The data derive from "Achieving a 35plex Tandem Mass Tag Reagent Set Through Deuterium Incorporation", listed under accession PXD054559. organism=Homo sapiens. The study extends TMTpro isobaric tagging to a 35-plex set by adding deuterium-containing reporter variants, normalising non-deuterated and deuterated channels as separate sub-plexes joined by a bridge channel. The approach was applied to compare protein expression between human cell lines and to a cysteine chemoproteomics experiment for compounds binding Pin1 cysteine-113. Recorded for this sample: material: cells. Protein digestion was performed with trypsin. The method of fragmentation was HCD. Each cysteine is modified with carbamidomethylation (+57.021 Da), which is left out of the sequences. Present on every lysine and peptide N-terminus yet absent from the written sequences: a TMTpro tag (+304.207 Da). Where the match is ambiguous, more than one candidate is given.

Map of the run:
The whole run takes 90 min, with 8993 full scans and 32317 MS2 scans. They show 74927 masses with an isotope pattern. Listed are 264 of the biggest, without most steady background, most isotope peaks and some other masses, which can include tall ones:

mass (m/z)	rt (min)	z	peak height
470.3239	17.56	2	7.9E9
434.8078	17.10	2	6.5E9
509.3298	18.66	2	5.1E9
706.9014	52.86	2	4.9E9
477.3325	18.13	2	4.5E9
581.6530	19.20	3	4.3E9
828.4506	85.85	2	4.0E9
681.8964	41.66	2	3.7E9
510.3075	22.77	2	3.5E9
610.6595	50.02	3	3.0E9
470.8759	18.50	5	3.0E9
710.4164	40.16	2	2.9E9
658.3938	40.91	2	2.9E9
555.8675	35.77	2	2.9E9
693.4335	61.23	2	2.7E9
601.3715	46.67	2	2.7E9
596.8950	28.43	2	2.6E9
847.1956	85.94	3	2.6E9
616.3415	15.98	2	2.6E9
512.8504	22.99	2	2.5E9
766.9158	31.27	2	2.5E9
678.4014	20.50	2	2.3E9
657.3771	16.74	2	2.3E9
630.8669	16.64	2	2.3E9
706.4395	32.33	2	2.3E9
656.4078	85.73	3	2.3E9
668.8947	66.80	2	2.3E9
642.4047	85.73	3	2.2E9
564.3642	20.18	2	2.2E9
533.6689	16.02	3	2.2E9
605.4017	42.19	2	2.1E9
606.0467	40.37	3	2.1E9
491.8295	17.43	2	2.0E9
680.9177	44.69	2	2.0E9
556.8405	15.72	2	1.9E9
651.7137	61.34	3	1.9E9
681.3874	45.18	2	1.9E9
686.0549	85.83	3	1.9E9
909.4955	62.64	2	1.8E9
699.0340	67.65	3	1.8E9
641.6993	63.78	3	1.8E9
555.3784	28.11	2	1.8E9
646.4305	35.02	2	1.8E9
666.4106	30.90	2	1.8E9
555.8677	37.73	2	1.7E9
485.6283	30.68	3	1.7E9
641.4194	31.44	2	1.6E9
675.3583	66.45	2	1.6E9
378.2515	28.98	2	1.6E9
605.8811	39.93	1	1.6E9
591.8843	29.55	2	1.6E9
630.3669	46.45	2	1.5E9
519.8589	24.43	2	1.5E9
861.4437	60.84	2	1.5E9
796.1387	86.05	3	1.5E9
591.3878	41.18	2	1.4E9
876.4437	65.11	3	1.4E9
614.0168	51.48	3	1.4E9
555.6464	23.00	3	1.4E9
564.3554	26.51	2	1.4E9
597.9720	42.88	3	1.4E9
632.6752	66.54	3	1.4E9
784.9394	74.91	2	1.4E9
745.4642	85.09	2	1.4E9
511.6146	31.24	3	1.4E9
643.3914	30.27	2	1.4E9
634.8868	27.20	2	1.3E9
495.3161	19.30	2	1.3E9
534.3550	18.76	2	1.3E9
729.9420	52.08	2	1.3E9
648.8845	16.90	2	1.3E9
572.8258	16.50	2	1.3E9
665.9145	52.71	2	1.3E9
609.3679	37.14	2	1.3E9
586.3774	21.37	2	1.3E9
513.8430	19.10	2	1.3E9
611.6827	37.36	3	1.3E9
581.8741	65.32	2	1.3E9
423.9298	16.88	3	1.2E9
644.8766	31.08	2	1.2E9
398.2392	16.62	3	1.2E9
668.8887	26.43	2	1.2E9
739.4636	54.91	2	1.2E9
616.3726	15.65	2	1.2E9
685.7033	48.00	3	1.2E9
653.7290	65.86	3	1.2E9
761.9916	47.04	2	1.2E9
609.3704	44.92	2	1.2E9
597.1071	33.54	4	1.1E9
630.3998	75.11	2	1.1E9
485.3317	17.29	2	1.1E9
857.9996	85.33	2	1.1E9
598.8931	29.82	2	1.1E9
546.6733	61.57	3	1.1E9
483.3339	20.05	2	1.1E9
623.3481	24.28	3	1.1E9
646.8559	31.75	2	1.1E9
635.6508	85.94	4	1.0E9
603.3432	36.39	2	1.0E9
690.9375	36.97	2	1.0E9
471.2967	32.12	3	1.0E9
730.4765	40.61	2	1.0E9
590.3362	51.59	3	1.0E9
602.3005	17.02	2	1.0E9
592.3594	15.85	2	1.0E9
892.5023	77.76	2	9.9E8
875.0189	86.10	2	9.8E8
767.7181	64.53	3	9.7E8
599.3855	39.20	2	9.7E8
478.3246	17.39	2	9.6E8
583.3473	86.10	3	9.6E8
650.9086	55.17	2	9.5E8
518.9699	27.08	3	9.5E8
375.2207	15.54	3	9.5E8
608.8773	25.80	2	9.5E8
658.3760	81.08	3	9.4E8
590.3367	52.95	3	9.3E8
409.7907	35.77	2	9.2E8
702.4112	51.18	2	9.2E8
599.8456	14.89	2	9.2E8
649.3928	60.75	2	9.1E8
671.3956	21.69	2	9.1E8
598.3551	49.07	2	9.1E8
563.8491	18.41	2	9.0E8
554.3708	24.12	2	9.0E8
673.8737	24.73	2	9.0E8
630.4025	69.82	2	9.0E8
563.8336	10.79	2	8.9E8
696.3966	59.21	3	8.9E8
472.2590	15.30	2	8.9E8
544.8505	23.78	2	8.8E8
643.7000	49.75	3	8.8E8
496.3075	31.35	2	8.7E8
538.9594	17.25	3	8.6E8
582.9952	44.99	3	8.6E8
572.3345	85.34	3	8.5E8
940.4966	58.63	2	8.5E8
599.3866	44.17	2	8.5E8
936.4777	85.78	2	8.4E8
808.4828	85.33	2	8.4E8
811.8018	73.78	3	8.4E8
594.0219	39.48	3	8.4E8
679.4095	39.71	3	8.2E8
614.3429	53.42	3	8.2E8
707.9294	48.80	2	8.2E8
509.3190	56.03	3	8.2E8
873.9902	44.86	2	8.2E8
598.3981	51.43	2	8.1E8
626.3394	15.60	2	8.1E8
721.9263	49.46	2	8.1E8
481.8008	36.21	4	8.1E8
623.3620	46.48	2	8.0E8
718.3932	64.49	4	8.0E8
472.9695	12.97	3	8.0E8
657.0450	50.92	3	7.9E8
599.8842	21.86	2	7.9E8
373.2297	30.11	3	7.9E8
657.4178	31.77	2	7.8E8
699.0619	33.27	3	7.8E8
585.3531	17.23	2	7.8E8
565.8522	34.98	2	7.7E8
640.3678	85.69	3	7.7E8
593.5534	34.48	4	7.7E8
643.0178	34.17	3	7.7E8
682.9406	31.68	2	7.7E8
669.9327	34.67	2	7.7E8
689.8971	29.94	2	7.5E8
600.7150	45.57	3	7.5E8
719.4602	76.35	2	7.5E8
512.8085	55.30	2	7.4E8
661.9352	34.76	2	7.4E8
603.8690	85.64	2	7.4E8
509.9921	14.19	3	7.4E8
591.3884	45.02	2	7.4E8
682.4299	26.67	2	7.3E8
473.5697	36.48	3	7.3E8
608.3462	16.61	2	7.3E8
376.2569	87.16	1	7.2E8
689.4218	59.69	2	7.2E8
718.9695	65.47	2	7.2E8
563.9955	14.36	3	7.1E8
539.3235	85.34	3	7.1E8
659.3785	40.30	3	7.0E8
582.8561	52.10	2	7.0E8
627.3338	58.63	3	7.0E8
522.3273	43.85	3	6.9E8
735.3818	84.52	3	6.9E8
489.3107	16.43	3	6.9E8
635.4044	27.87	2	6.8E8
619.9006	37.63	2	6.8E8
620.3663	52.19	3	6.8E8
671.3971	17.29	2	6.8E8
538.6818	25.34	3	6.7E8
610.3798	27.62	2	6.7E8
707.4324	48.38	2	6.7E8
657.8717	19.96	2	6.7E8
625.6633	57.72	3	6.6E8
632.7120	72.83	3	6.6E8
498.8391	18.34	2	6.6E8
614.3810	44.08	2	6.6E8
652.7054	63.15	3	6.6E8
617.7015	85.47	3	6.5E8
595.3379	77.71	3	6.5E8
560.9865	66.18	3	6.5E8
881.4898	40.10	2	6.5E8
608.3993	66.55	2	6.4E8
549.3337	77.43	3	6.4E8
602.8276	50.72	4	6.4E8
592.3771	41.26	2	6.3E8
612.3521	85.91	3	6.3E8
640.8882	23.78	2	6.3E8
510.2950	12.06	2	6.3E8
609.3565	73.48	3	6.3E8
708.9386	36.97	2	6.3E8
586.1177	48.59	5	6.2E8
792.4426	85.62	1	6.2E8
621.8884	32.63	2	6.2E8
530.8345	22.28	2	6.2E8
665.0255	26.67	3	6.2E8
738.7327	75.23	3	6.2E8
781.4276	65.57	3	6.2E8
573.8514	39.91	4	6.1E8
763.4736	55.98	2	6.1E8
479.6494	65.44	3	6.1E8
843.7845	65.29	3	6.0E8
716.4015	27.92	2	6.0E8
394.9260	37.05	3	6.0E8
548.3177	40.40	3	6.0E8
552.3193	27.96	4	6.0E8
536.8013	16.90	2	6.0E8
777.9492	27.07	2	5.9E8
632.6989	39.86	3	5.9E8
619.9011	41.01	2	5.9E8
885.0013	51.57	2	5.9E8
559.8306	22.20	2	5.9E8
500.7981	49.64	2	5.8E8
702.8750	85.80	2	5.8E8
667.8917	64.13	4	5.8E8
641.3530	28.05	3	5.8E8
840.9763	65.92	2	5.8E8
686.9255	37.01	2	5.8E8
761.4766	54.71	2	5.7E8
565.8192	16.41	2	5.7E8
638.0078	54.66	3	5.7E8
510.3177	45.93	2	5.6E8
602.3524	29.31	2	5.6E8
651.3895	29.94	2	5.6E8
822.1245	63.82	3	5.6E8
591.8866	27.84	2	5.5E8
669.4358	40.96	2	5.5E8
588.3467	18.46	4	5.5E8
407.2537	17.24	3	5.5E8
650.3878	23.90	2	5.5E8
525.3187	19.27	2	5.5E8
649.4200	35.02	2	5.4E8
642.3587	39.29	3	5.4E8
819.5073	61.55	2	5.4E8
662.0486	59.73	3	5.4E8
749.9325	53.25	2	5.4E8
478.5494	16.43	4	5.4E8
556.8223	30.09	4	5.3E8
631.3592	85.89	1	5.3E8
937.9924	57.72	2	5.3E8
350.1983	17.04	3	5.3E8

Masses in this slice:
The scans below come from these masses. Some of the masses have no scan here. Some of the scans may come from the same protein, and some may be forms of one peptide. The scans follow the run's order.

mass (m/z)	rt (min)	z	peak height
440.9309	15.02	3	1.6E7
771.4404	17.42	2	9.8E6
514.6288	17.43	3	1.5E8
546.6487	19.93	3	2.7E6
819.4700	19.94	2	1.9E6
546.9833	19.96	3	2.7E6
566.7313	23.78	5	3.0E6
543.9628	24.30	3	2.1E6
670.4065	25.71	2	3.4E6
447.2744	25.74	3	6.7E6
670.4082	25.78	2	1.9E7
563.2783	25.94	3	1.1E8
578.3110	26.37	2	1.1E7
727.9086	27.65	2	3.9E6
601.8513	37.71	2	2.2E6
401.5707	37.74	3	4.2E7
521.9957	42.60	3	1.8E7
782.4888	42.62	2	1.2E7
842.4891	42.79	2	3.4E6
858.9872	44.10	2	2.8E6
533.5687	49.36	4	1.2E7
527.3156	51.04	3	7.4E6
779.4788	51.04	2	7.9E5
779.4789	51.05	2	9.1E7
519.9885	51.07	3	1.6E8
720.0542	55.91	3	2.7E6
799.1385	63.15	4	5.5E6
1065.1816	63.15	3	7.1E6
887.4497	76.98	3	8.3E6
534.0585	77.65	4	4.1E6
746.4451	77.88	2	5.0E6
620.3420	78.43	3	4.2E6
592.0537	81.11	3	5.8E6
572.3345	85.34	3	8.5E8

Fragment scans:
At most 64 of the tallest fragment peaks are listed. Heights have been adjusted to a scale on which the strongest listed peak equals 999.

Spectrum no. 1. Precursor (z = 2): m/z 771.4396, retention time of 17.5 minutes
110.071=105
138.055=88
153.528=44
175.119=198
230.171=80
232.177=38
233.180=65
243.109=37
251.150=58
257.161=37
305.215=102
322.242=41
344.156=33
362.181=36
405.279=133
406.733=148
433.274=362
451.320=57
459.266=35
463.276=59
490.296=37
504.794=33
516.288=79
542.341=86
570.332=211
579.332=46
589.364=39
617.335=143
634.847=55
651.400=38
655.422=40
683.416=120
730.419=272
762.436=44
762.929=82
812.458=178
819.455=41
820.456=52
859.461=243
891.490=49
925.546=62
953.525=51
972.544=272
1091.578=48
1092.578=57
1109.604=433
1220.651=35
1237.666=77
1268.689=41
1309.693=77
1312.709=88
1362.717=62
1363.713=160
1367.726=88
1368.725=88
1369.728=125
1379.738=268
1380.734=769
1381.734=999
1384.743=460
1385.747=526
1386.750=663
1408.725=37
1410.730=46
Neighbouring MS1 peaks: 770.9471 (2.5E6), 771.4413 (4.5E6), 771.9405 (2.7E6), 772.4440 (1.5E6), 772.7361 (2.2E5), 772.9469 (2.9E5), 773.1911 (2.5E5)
Candidate sequences: {"QHLEITGGQVR": "99%"}
Source protein: Glutamine--tRNA ligase (QARS1, P47897)
Fragment matches:
1109.604  y10
433.274  b1
730.419  y7
972.544  y9
859.461  y8
570.332  b2
175.119  y1
812.458  b4
617.335  y6
405.279  a1
683.416  b3
110.071  imm. H
305.215  cleaved tag
542.341  a2
762.929  precursor-NH3(2+)
516.288  y5
925.546  b5
463.276  b5(2+)
1092.578  y10-NH3
634.847  b9(2+)
762.436  precursor-H2O(2+)
1268.689  b9
655.422  a3
257.161  y2-NH3
243.109  internal-GGQ
459.266  y4
344.156  internal-TGGQ
504.794  b6-H2O(2+)

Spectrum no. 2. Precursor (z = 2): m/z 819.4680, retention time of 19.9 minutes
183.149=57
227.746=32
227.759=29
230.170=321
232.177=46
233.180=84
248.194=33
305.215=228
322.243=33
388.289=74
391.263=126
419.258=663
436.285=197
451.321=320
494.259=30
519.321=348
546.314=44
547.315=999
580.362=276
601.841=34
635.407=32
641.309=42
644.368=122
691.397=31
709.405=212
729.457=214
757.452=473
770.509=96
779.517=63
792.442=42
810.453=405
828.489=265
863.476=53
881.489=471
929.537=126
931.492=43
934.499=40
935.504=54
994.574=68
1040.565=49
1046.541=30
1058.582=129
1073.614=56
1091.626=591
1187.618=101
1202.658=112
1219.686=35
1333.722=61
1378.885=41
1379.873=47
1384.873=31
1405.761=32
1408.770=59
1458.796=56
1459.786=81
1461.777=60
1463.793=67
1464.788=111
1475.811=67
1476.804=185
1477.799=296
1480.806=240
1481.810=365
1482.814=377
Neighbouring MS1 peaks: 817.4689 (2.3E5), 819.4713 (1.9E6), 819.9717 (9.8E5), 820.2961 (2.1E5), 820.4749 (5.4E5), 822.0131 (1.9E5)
Candidate sequences: {"NQPIATEEK": "99%"}
Source protein: Histone-lysine N-methyltransferase, H3 lysine-36 specific (NSD1, Q96L73)
Fragment matches:
547.315  b2
419.258  b1
1091.626  y7
757.452  b4
881.489  y5
810.453  y4
519.321  a2
451.321  y1
580.362  y2
828.489  b5
305.215  cleaved tag
729.457  a4
709.405  y3
1058.582  b7
929.537  b6
391.263  a1
644.368  b3
1202.658  y8-NH3
1187.618  b8
994.574  y6
1073.614  y7-H2O
863.476  y5-H2O
1040.565  b7-H2O
546.314  y7(2+)
792.442  y4-H2O
641.309  internal-PIATEE
1219.686  y8
691.397  y3-H2O

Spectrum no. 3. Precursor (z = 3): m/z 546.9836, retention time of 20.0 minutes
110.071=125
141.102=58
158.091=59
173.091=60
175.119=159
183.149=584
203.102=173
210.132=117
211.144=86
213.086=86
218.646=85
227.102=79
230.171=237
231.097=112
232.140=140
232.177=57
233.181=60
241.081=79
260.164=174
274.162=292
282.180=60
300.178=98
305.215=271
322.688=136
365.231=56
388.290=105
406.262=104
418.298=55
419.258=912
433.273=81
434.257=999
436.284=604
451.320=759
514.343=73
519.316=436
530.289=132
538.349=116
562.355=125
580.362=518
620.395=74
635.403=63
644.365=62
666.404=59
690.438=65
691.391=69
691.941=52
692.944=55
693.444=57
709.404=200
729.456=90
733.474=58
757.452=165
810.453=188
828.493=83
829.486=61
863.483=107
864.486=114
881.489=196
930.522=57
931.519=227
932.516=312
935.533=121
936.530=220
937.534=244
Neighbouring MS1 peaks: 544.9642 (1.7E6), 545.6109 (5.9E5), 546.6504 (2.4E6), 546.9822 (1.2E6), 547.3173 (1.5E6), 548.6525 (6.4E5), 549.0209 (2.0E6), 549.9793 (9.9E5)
Candidate sequences: {"NQPIATEEK as its M+1 isotope": "99%"}
Source protein: Histone-lysine N-methyltransferase, H3 lysine-36 specific (NSD1, Q96L73)
Fragment matches:
419.258  b1
451.320  y1
580.362  y2
519.316  a2
305.215  cleaved tag
709.404  y3
881.489  y5
810.453  y4
757.452  b4
530.289  b2-NH3
562.355  y2-H2O
864.486  y5-H2O iso1
863.483  y5-H2O
729.456  a4
828.493  b5
691.391  y3-H2O
644.365  b3
282.180  internal-PIA

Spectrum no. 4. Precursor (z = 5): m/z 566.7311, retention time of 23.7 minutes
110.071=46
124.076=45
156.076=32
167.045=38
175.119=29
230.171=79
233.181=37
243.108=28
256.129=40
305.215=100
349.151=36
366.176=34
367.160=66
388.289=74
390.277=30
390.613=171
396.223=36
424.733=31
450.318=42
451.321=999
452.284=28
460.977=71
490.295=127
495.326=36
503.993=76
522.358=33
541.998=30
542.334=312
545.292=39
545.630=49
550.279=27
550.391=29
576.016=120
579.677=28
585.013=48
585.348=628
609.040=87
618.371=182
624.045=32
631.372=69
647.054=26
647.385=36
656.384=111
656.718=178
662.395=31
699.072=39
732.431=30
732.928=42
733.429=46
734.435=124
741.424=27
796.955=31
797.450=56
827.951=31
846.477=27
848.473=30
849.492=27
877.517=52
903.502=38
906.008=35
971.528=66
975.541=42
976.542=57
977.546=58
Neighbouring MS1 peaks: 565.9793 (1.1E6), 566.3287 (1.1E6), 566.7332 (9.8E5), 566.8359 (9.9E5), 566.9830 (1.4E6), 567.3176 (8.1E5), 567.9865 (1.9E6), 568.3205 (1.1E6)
Candidate sequences: none found

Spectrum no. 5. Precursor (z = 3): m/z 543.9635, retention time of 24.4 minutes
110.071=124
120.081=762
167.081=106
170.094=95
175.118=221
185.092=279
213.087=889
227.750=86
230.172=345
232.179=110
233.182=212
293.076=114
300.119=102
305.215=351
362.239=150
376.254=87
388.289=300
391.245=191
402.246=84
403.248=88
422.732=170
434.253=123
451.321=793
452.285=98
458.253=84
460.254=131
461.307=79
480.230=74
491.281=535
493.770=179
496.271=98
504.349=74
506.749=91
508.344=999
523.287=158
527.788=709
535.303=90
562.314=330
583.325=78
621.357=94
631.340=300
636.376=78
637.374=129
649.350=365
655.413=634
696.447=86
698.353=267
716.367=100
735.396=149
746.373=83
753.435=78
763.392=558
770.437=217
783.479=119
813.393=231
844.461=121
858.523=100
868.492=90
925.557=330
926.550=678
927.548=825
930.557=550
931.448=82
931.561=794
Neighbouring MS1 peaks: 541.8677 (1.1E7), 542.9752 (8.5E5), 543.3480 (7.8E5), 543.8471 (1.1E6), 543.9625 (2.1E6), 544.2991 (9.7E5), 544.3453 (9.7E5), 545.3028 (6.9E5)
Candidate sequences: {"GEASNPDFGK": "99%"}
Source protein: Solute carrier organic anion transporter family member 4A1 (SLCO4A1, Q96BD0)
Fragment matches:
508.344  y2
451.321  y1
120.081  imm. F
655.413  y3
763.392  b5
491.281  b2
649.350  b4
305.215  cleaved tag
562.314  b3
631.340  b4-H2O
770.437  y4
362.239  b1
735.396  a5
434.253  y5(2+)
621.357  a4
746.373  b5-NH3

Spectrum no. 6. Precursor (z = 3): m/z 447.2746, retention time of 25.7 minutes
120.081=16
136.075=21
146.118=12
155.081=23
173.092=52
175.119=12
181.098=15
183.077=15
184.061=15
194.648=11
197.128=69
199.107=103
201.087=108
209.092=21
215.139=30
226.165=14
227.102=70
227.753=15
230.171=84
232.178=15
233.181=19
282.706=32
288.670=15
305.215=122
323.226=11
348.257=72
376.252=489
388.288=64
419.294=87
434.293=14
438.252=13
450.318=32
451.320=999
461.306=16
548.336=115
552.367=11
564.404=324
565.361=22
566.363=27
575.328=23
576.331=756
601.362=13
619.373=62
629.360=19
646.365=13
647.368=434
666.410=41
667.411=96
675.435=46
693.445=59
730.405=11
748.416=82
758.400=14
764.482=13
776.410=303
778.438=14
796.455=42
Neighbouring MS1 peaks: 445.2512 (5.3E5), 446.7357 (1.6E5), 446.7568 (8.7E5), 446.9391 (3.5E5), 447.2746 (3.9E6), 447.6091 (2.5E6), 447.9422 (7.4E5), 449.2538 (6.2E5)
Candidate sequences: {"AAEAELK": "95%"}
Source protein: Intraflagellar transport protein 56 (IFT56, A0AVF1)
Fragment matches:
451.320  y1
576.331  b3
376.252  b1
647.368  b4
564.404  y2
776.410  b5
305.215  cleaved tag
548.336  a3
201.087  internal-AE
419.294  a2
748.416  a5
348.257  a1
619.373  a4
693.445  y3
173.092  internal-AE-CO
675.435  y3-H2O
282.706  y2(2+)
629.360  b4-H2O
183.077  internal-AE-H2O
758.400  b5-H2O
226.165  y1(2+)
434.293  y1-NH3
764.482  y4

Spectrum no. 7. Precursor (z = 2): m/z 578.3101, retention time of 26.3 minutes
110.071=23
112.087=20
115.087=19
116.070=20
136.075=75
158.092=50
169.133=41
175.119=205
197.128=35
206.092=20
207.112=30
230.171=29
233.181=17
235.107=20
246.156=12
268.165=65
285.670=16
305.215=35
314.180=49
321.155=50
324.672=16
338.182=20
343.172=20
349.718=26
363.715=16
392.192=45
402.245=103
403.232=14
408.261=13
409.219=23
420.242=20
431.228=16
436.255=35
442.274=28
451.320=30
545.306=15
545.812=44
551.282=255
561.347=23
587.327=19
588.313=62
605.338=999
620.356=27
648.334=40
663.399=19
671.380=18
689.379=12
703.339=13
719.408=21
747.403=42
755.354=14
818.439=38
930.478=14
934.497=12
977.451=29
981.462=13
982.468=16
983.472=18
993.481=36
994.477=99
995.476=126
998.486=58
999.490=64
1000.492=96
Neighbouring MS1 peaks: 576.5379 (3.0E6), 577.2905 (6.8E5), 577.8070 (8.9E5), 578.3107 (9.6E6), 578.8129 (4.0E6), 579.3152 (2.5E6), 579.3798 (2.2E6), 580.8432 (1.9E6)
Candidate sequences: {"MDPVAYR": "99%"}
Source protein: Glutamine--tRNA ligase (QARS1, P47897)
Fragment matches:
605.338  y5
551.282  b2
175.119  y1
136.075  imm. Y
268.165  internal-PVA
588.313  y5-NH3
158.092  y1-NH3
321.155  y2-NH3
392.192  y3-NH3
747.403  b4
169.133  internal-PV-CO
648.334  b3
818.439  b5
436.255  b1
197.128  internal-PV
305.215  cleaved tag
207.112  internal-AY-CO
409.219  y3
719.408  a4
235.107  internal-AY
338.182  y2
112.087  imm. R-NH3
431.228  internal-PVAY
703.339  y6-NH3
408.261  a1

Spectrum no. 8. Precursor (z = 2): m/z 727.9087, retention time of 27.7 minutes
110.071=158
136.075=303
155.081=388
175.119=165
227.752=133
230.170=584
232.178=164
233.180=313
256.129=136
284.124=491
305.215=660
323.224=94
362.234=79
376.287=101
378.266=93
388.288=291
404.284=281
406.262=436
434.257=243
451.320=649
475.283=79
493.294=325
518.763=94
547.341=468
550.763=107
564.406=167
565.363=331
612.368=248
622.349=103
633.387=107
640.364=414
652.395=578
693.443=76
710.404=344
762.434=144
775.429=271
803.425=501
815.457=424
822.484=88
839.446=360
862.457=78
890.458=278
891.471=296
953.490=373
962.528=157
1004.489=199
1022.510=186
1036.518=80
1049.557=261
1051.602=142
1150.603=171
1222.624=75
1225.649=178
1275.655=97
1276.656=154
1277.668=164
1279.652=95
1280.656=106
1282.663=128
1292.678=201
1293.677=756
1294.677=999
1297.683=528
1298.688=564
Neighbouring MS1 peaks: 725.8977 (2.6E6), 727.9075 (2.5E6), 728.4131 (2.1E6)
Candidate sequences: {"TSFYSNK": "99%"}
Source protein: Structural maintenance of chromosomes protein 5 (SMC5, Q8IY18)
Fragment matches:
305.215  cleaved tag
451.320  y1
652.395  y3
803.425  b4
406.262  b1
815.457  y4
640.364  b3
565.363  y2
493.294  b2
136.075  imm. Y
890.458  b5
775.429  a4
1049.557  y6
612.368  a3
962.528  y5
622.349  b3-H2O
378.266  a1
475.283  b2-H2O
862.457  a5

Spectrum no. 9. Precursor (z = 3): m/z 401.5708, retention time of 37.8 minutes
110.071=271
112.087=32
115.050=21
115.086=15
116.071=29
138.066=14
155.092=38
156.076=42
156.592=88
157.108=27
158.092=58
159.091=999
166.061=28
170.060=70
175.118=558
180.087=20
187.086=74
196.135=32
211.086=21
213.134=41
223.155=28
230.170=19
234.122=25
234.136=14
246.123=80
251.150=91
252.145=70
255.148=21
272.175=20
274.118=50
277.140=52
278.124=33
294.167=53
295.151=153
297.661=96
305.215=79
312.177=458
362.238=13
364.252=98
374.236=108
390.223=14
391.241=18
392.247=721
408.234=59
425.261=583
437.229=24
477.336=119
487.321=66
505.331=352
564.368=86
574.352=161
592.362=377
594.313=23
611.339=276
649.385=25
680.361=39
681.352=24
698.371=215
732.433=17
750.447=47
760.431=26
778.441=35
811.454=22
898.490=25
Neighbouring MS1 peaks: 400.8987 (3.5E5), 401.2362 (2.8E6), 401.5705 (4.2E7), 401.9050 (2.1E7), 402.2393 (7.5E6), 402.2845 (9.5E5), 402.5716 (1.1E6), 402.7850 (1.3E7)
Candidate sequences: {"SLSWLHR": "99%"}
Source protein: Gem-associated protein 4 (GEMIN4, P57678)
Fragment matches:
159.091  imm. W
392.247  b1
425.261  y3
175.118  y1
312.177  y2
592.362  b3
505.331  b2
611.339  y4
110.071  imm. H
698.371  y5
574.352  b3-H2O
295.151  y2-NH3
477.336  a2
364.252  a1
297.661  y4-NH3(2+)
251.150  internal-LH
156.592  y2(2+)
564.368  a3
246.123  internal-SW-CO
305.215  cleaved tag
487.321  b2-H2O
408.234  y3-NH3
158.092  y1-NH3
294.167  y2-H2O
274.118  internal-SW
750.447  a4
213.134  y3(2+)
680.361  y5-H2O
778.441  b4
112.087  imm. R-NH3
223.155  internal-LH-CO
157.108  y1-H2O
760.431  b4-H2O
437.229  internal-WLH
594.313  y4-NH3
811.454  y6

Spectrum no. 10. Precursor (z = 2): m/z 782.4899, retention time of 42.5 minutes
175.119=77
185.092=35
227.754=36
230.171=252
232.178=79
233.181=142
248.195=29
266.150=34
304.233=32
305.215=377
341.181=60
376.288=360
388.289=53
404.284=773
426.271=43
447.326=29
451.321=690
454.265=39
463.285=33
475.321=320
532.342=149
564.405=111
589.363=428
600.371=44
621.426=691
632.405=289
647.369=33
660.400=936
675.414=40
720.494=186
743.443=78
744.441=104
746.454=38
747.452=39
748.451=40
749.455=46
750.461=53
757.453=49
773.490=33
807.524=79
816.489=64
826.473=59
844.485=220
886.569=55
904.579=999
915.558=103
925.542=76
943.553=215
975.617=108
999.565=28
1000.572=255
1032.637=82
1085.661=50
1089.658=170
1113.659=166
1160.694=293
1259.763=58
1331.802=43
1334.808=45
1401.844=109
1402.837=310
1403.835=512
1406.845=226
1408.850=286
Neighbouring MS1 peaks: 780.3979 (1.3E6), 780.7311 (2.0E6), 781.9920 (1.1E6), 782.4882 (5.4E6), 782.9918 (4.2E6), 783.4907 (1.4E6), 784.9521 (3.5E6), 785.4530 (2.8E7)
Candidate sequences: {"VAGGAPSVGIK": "99%"}
Source protein: Proteasome subunit alpha type-2 (PSMA2, P25787)
Fragment matches:
904.579  y6
660.400  b5
404.284  b1
621.426  y3
451.321  y1
589.363  b4
305.215  cleaved tag
376.288  a1
475.321  b2
1160.694  y10
632.405  a5
1000.572  b9
844.485  b7
943.553  b8
720.494  y4
1089.658  y9
1113.659  b10
532.342  b3
564.405  y2
975.617  y7
915.558  a8
1032.637  y8
807.524  y5
925.542  b8-H2O
816.489  a7
341.181  internal-PSVG
826.473  b7-H2O
886.569  y6-H2O
1085.661  a10
757.453  b6
454.265  internal-PSVGI
185.092  internal-PS
773.490  precursor-H2O(2+)
447.326  a2

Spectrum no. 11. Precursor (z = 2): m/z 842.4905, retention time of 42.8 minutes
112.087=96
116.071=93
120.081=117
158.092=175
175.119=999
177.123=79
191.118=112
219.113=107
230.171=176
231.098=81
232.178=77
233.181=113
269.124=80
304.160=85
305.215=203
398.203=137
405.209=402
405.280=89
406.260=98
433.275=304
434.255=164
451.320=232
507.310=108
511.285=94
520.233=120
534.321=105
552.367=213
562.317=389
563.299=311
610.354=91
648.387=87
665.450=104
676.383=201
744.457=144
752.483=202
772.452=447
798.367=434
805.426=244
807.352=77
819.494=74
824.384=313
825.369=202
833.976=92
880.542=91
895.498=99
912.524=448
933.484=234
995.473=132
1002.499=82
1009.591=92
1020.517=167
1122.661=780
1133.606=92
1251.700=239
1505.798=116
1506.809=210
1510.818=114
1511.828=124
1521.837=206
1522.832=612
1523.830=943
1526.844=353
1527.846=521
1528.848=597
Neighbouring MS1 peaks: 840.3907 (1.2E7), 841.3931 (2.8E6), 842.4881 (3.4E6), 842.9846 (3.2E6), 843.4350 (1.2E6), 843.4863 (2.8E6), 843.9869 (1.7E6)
Candidate sequences: {"QEPIPTAQLVQR": "65%"}
Source protein: Proteasome subunit alpha type-2 (PSMA2, P25787), if the peptide is right
Fragment matches:
175.119  y1
1122.661  y10
912.524  y8
772.452  b4
562.317  b2
433.275  b1
1251.700  y11
305.215  cleaved tag
158.092  y1-NH3
744.457  a4
398.203  internal-PTAQ
534.321  a2
895.498  y8-NH3
112.087  imm. R-NH3
511.285  internal-PTAQL
833.976  precursor-NH3(2+)
610.354  internal-PTAQLV
405.280  a1

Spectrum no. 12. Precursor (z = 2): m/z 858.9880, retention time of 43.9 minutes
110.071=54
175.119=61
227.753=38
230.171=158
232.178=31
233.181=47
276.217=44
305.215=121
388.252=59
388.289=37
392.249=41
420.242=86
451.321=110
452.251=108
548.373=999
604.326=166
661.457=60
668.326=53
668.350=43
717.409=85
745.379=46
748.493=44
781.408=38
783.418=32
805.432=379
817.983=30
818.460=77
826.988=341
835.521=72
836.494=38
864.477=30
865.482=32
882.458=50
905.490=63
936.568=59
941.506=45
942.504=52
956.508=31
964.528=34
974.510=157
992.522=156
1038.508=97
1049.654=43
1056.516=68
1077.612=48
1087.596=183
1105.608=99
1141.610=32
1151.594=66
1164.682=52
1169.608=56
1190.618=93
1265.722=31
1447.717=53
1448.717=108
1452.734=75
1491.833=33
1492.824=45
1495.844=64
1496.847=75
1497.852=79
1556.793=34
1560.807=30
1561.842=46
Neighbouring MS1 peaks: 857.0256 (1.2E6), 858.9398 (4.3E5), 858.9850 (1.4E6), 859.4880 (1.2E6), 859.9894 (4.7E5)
Candidate sequences: {"M[Oxidation]TDLTSSIPK": "99%"}
Source protein: Translation initiation factor eIF2B subunit gamma (EIF2B3, Q9NR50)
Fragment matches:
548.373  y2
826.988  precursor-CH4SO(2+)
604.326  b3-CH4SO
992.522  b7-CH4SO
305.215  cleaved tag
451.321  y1
452.251  b1
1105.608  b8-CH4SO
1038.508  b7-H2O
717.409  b4-CH4SO
818.460  b5-CH4SO
835.521  y5
1056.516  b7
1151.594  b8-H2O
905.490  b6-CH4SO
661.457  y3
936.568  y6
1169.608  b8
668.326  b3
1164.682  y8
882.458  b5
748.493  y4
1049.654  y7
781.408  b4
1141.610  a8
1265.722  y9

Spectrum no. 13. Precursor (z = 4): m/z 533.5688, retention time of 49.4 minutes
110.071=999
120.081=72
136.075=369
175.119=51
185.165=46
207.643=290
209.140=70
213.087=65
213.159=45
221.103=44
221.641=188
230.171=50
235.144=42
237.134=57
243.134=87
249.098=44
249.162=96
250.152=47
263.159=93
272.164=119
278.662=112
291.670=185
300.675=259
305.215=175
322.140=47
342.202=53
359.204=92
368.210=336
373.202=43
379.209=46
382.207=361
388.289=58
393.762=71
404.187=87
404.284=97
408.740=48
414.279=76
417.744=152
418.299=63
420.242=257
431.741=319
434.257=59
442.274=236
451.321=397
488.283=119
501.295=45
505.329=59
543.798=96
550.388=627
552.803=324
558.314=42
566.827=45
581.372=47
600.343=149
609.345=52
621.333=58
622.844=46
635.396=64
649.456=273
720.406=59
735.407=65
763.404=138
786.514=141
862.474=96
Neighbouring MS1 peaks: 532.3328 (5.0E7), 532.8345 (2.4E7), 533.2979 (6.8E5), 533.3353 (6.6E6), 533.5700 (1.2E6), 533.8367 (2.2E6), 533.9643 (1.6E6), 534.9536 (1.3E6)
Candidate sequences: {"HTGYVIELQHVVK": "99%"}
Source protein: Glutamine--tRNA ligase (QARS1, P47897)
Fragment matches:
110.071  imm. H
550.388  y2
451.321  y1
136.075  imm. Y
382.207  b4(2+)
552.803  b7(2+)
431.741  b5(2+)
649.456  y3
300.675  b3(2+)
442.274  b1
221.641  b1(2+)
291.670  b3-H2O(2+)
305.215  cleaved tag
600.343  b3
786.514  y4
763.404  b4
488.283  b6(2+)
272.164  b2(2+)
543.798  b7-H2O(2+)
862.474  b5
263.159  b2-H2O(2+)
243.134  internal-IE
414.279  a1
393.762  y4(2+)
209.140  internal-HV-CO
735.407  a4
635.396  y8(2+)
237.134  internal-HV
342.202  internal-VIE
609.345  b8(2+)
322.140  internal-TGY
379.209  internal-LQH
185.165  internal-VI-CO
213.159  internal-VI
373.202  b4-H2O(2+)

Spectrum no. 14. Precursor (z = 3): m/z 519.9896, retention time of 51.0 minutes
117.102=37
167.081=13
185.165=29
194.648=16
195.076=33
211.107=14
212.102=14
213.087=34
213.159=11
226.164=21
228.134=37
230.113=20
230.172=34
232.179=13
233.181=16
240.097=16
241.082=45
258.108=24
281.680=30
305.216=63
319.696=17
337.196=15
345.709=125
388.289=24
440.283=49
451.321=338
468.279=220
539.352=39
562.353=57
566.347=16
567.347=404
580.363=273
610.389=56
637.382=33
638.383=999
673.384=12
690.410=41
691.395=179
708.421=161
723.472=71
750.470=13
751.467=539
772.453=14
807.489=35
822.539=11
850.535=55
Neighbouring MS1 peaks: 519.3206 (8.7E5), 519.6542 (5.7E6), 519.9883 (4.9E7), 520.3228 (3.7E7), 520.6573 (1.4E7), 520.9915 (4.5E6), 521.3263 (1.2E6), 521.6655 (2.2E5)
Candidate sequences: {"YVALVQEK": "90%", "YVAIVQEK": "5%"}
Leucine and isoleucine cannot be told apart here.
Source protein: Coatomer subunit beta (COPB1, P53618) (or a close relative)
Fragment matches, assuming the first:
638.383  b3
751.467  b4
567.347  b2
451.321  y1
580.363  y2
468.279  b1
691.395  y3-NH3
708.421  y3
345.709  y3-H2O(2+)
723.472  a4
305.216  cleaved tag
562.353  y2-H2O
610.389  a3
850.535  b5
440.283  a1
690.410  y3-H2O
539.352  a2
228.134  internal-VQ
807.489  y4
281.680  y2-H2O(2+)
185.165  internal-LV-CO
258.108  internal-QE
226.164  y1(2+)
230.113  internal-QE-CO
240.097  internal-QE-H2O
822.539  a5
213.159  internal-LV

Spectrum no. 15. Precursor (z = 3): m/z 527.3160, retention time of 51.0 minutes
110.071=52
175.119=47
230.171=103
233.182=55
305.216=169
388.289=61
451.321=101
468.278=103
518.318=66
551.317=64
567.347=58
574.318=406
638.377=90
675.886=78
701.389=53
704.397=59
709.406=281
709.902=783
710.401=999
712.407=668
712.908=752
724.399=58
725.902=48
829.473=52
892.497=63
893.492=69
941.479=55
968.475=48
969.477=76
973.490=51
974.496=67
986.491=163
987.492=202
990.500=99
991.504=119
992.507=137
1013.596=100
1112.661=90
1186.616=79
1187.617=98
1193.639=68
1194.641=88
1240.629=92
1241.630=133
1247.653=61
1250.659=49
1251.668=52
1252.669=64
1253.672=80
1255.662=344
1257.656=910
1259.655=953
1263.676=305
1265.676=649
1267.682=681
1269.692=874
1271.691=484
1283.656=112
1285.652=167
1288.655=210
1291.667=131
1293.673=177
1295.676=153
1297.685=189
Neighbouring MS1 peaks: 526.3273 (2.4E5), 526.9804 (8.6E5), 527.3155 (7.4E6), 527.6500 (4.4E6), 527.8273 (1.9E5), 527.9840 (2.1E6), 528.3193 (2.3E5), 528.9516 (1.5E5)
Candidate sequences: {"YVFRMQK": "25%"}
Fragment matches:
305.216  cleaved tag
468.278  b1
451.321  y1
1013.596  y5
1112.661  y6
567.347  b2

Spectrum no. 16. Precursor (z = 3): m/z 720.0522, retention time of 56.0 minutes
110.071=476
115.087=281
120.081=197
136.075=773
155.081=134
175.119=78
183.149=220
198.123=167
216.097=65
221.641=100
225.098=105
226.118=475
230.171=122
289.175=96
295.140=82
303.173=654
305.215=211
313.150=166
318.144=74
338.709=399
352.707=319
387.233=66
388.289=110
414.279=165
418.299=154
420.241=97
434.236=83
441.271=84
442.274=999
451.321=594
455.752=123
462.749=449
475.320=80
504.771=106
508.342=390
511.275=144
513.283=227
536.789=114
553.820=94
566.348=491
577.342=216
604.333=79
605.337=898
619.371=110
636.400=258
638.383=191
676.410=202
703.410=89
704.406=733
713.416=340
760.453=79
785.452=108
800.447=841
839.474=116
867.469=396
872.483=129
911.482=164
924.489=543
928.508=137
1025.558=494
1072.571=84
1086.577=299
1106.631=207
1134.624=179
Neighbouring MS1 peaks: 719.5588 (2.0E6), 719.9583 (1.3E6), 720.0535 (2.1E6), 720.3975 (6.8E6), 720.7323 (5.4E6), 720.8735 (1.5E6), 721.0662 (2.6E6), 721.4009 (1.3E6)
Candidate sequences: {"LGYFSVDPDSHQGK": "99%"}
Source protein: Glutamine--tRNA ligase (QARS1, P47897)
Fragment matches:
136.075  imm. Y
451.321  y1
110.071  imm. H
508.342  y2
1086.577  b7
636.400  y3
305.215  cleaved tag
120.081  imm. F
638.383  b3
418.299  b1
872.483  b5
536.789  y7(2+)
619.371  y3-NH3
785.452  b4
1072.571  y7
475.320  b2
387.233  y4(2+)

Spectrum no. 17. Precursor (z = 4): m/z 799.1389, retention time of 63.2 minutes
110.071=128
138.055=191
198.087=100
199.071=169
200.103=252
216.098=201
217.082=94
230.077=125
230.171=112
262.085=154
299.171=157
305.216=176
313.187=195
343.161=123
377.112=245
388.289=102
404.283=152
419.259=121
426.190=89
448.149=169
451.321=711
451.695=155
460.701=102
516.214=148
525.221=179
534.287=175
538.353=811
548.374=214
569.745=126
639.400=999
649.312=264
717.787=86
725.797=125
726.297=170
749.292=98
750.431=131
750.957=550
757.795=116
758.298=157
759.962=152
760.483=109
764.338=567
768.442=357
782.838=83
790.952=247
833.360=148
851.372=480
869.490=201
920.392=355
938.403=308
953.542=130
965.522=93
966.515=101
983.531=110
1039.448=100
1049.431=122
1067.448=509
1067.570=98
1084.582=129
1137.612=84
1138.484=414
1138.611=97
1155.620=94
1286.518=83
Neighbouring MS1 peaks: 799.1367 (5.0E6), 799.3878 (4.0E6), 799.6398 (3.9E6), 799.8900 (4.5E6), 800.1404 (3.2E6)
Candidate sequences: {"NDDDSSEAM[Oxidation]NDILAQVATNTETSK": "99%"}
Source protein: AP-1 complex subunit gamma-1 (AP1G1, O43747)
Fragment matches:
639.400  y3
538.353  y2
451.321  y1
764.338  b4
1067.448  b7
851.372  b5
1138.484  b8
768.442  y4
920.392  b6-H2O
938.403  b6
649.312  b3
200.103  internal-AQ
377.112  internal-M[Oxidation]ND
869.490  y5
216.098  internal-TN
313.187  internal-LAQ
305.216  cleaved tag
534.287  b2
199.071  internal-SE-H2O
448.149  internal-AM[Oxidation]ND
299.171  internal-AQV
262.085  internal-M[Oxidation]N
833.360  b5-H2O
750.431  y4-H2O
1084.582  y7
230.077  internal-ND
343.161  internal-NDI
1049.431  b7-H2O
419.259  b1
983.531  y6
966.515  y6-NH3
1039.448  a7
198.087  internal-TN-H2O
1138.611  y8-H2O iso1
1155.620  y8
217.082  internal-SE
965.522  y6-H2O
1137.612  y8-H2O

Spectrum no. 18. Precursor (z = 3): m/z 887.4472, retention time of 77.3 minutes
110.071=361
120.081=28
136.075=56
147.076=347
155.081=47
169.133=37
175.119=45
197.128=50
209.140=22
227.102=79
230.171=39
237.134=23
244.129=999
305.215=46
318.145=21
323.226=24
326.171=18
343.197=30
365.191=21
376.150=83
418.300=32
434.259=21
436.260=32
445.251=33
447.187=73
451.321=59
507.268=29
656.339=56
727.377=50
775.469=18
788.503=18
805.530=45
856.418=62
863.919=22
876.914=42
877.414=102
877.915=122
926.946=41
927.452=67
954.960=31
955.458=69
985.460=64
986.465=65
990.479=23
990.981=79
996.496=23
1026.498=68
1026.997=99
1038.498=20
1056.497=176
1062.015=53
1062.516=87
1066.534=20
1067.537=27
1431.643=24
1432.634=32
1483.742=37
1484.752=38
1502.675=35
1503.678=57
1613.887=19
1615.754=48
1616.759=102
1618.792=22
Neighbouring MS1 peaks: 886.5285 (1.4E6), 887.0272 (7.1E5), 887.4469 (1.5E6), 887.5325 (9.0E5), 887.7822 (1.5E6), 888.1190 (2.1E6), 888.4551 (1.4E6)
Candidate sequences: unidentified

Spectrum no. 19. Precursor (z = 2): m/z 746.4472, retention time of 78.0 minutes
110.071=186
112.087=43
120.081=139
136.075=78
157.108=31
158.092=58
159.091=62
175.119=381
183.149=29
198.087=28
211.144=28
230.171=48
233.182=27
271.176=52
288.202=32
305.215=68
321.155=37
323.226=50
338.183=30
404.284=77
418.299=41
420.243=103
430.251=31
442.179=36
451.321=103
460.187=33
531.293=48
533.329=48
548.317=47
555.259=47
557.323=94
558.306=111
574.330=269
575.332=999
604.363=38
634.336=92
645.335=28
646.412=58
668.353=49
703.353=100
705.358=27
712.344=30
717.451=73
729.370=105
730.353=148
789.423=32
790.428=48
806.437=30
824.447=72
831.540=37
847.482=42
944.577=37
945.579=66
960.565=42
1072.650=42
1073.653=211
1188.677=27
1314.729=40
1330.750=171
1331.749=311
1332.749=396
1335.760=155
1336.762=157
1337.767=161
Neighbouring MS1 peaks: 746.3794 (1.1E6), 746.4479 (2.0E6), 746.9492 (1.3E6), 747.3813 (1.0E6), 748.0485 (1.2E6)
Candidate sequences: {"DIIALNPLYR": "99%"}
Source protein: Lon protease homolog, mitochondrial (LONP1, P36776)
Fragment matches:
175.119  y1
420.243  b1
136.075  imm. Y
717.451  b4
305.215  cleaved tag
158.092  y1-NH3
646.412  b3
531.293  y4-NH3
533.329  b2
548.317  y4
112.087  imm. R-NH3
1072.650  y9
944.577  b6
321.155  y2-NH3
157.108  y1-H2O
338.183  y2
645.335  y5-NH3

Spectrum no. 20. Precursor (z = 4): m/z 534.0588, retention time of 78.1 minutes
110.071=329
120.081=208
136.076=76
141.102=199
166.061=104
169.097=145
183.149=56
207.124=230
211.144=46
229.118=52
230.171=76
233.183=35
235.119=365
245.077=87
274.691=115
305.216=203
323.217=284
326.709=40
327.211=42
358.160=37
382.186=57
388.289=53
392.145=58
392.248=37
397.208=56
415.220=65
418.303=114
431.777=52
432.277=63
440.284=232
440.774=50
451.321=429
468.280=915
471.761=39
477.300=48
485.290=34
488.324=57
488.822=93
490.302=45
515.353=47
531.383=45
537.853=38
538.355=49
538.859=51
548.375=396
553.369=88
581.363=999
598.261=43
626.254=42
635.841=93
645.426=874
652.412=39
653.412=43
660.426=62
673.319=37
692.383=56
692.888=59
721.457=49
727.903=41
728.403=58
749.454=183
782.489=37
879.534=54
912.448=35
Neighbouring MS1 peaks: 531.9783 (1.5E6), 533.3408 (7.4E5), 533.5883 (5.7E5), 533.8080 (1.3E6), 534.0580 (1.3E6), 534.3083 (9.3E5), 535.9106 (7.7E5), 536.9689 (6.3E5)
Candidate sequences: {"YLPALDEFPHPPK as its M+1 isotope": "99%"}
Source protein: Gem-associated protein 4 (GEMIN4, P57678)
Fragment matches:
581.363  b2
468.280  b1
645.426  y3
451.321  y1
548.375  y2
235.119  internal-PH
110.071  imm. H
323.217  y3(2+)
440.284  a1
207.124  internal-PH-CO
120.081  imm. F
305.216  cleaved tag
141.102  internal-PA-CO
749.454  b4
169.097  internal-PA
274.691  y2(2+)
635.841  y8(2+)
553.369  a2
245.077  internal-DE
136.076  imm. Y
692.888  y9(2+) iso1
728.403  y10(2+) iso1
392.145  internal-DEF
382.186  internal-FPH
397.208  internal-PALD
183.149  internal-LP-CO
692.383  y9(2+)
879.534  y5
229.118  internal-LD
721.457  a4
211.144  internal-LP
727.903  y10(2+)
673.319  internal-PALDEF
782.489  y4
358.160  internal-LDE

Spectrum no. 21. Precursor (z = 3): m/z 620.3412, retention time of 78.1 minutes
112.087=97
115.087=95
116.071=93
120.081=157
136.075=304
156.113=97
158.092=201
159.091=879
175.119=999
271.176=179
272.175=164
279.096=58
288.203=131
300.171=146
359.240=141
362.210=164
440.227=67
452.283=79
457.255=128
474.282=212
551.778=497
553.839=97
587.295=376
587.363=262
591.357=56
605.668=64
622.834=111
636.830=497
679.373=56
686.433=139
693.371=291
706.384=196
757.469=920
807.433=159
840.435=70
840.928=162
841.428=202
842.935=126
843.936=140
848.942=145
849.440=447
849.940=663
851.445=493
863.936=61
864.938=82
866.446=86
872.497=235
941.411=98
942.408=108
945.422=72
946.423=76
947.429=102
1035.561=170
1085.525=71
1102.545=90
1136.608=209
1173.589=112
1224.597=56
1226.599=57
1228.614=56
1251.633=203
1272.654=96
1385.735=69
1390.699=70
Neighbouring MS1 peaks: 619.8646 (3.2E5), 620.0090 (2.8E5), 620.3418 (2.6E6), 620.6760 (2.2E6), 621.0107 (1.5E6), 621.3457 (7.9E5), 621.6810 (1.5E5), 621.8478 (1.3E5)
Candidate sequences: {"FRDTYDAVLWLR": "99%"}
Source protein: Structural maintenance of chromosomes protein 5 (SMC5, Q8IY18)
Fragment matches:
175.119  y1
757.469  y6
159.091  imm. W
636.830  b8(2+)
551.778  b6(2+)
587.295  b7(2+)
136.075  imm. Y
693.371  b9(2+)
587.363  y4
872.497  y7
474.282  y3
1136.608  y9
1251.633  y10
158.092  y1-NH3
706.384  b3-NH3
271.176  y2-NH3
1035.561  y8
272.175  internal-LW-CO
362.210  b3(2+)
807.433  b4-NH3
120.081  imm. F
300.171  internal-LW
686.433  y5
288.203  y2
457.255  y3-NH3
1173.589  b7
112.087  imm. R-NH3
1272.654  b8
1102.545  b6
452.283  b1
1085.525  b6-NH3
1390.699  y11-NH3
1385.735  b9
279.096  internal-YD
591.357  b2-NH3

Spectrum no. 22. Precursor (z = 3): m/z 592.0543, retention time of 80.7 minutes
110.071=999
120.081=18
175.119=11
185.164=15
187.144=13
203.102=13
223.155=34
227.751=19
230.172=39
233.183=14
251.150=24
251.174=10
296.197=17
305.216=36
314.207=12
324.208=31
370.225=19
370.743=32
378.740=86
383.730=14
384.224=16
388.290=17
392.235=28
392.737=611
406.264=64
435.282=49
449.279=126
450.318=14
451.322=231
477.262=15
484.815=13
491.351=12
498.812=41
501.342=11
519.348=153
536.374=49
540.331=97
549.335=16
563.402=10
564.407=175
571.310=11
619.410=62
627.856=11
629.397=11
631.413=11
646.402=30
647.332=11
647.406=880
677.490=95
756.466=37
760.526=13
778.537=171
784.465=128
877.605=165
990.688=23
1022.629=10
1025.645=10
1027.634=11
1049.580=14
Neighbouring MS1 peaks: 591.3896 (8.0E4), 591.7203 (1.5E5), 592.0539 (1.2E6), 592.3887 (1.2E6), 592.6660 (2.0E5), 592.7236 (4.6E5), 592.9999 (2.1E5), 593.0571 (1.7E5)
Candidate sequences: {"TLQHIVTLLK": "99%"}
Source protein: Conserved oligomeric Golgi complex subunit 7 (COG7, P83436)
Fragment matches:
110.071  imm. H
647.406  b3
392.737  b4(2+)
451.322  y1
564.407  y2
778.537  y4
877.605  y5
519.348  b2
784.465  b4
449.279  b5(2+)
540.331  b7-H2O(2+)
677.490  y3
406.264  b1
619.410  a3
498.812  b6(2+)
756.466  a4
305.216  cleaved tag
223.155  internal-HI-CO
251.150  internal-HI
990.688  y6
296.197  internal-IVT-H2O
384.224  b4-NH3(2+)
549.335  b7(2+)
383.730  b4-H2O(2+)
760.526  y4-H2O
314.207  internal-IVT
491.351  a2
629.397  b3-H2O
501.342  b2-H2O

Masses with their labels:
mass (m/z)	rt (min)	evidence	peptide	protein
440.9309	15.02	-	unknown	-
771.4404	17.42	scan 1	QHLEITGGQVR	QARS1
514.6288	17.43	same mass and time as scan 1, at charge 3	QHLEITGGQVR	QARS1
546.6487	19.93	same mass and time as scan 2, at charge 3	NQPIATEEK	NSD1
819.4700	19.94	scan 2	NQPIATEEK	NSD1
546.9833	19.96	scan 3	NQPIATEEK as its M+1 isotope	NSD1
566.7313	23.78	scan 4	unknown	-
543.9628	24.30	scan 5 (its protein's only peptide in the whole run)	GEASNPDFGK	SLCO4A1 (rests on one peptide)
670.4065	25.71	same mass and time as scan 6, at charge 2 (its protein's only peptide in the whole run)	AAEAELK	IFT56 (rests on one peptide)
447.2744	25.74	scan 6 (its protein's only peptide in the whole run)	AAEAELK	IFT56 (rests on one peptide)
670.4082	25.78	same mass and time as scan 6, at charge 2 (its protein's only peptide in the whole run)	AAEAELK	IFT56 (rests on one peptide)
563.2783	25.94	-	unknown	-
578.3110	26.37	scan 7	MDPVAYR	QARS1
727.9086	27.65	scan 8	TSFYSNK	SMC5
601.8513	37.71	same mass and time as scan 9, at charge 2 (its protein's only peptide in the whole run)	SLSWLHR	GEMIN4 (rests on one peptide)
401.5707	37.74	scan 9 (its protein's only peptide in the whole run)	SLSWLHR	GEMIN4 (rests on one peptide)
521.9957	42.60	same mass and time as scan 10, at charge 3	VAGGAPSVGIK	PSMA2
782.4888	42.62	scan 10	VAGGAPSVGIK	PSMA2
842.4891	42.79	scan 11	QEPIPTAQLVQR (uncertain)	PSMA2, if the peptide is right
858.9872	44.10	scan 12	M[Oxidation]TDLTSSIPK	EIF2B3
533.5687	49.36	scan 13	HTGYVIELQHVVK	QARS1
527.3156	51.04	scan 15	YVFRMQK (only a guess)	-
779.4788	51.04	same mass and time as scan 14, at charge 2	YVALVQEK	COPB1 (or a close relative)
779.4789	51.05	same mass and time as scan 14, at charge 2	YVALVQEK	COPB1 (or a close relative)
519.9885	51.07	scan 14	YVALVQEK	COPB1 (or a close relative)
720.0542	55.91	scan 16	LGYFSVDPDSHQGK	QARS1
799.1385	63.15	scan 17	NDDDSSEAM[Oxidation]NDILAQVATNTETSK	AP1G1
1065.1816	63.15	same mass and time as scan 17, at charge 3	NDDDSSEAM[Oxidation]NDILAQVATNTETSK	AP1G1
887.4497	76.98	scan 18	unknown	-
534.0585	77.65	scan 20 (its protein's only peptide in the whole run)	YLPALDEFPHPPK as its M+1 isotope	GEMIN4 (rests on one peptide)
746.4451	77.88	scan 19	DIIALNPLYR	LONP1
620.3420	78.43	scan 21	FRDTYDAVLWLR	SMC5
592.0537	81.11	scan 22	TLQHIVTLLK	COG7
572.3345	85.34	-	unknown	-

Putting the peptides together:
- Scans 1, 7, 13 and 16: 4 peptides of Glutamine--tRNA ligase (QARS1, P47897). These scans cover residues 255-265, 413-419, 640-652 and 746-759 of its 775 residues.
- Scans 8 and 21: 2 peptides of Structural maintenance of chromosomes protein 5 (SMC5, Q8IY18). These scans cover residues 460-471 and 623-629 of its 1101 residues.
- Scans 9 and 20: 2 peptides of Gem-associated protein 4 (GEMIN4, P57678). These scans cover residues 189-201 and 755-761 of its 1058 residues.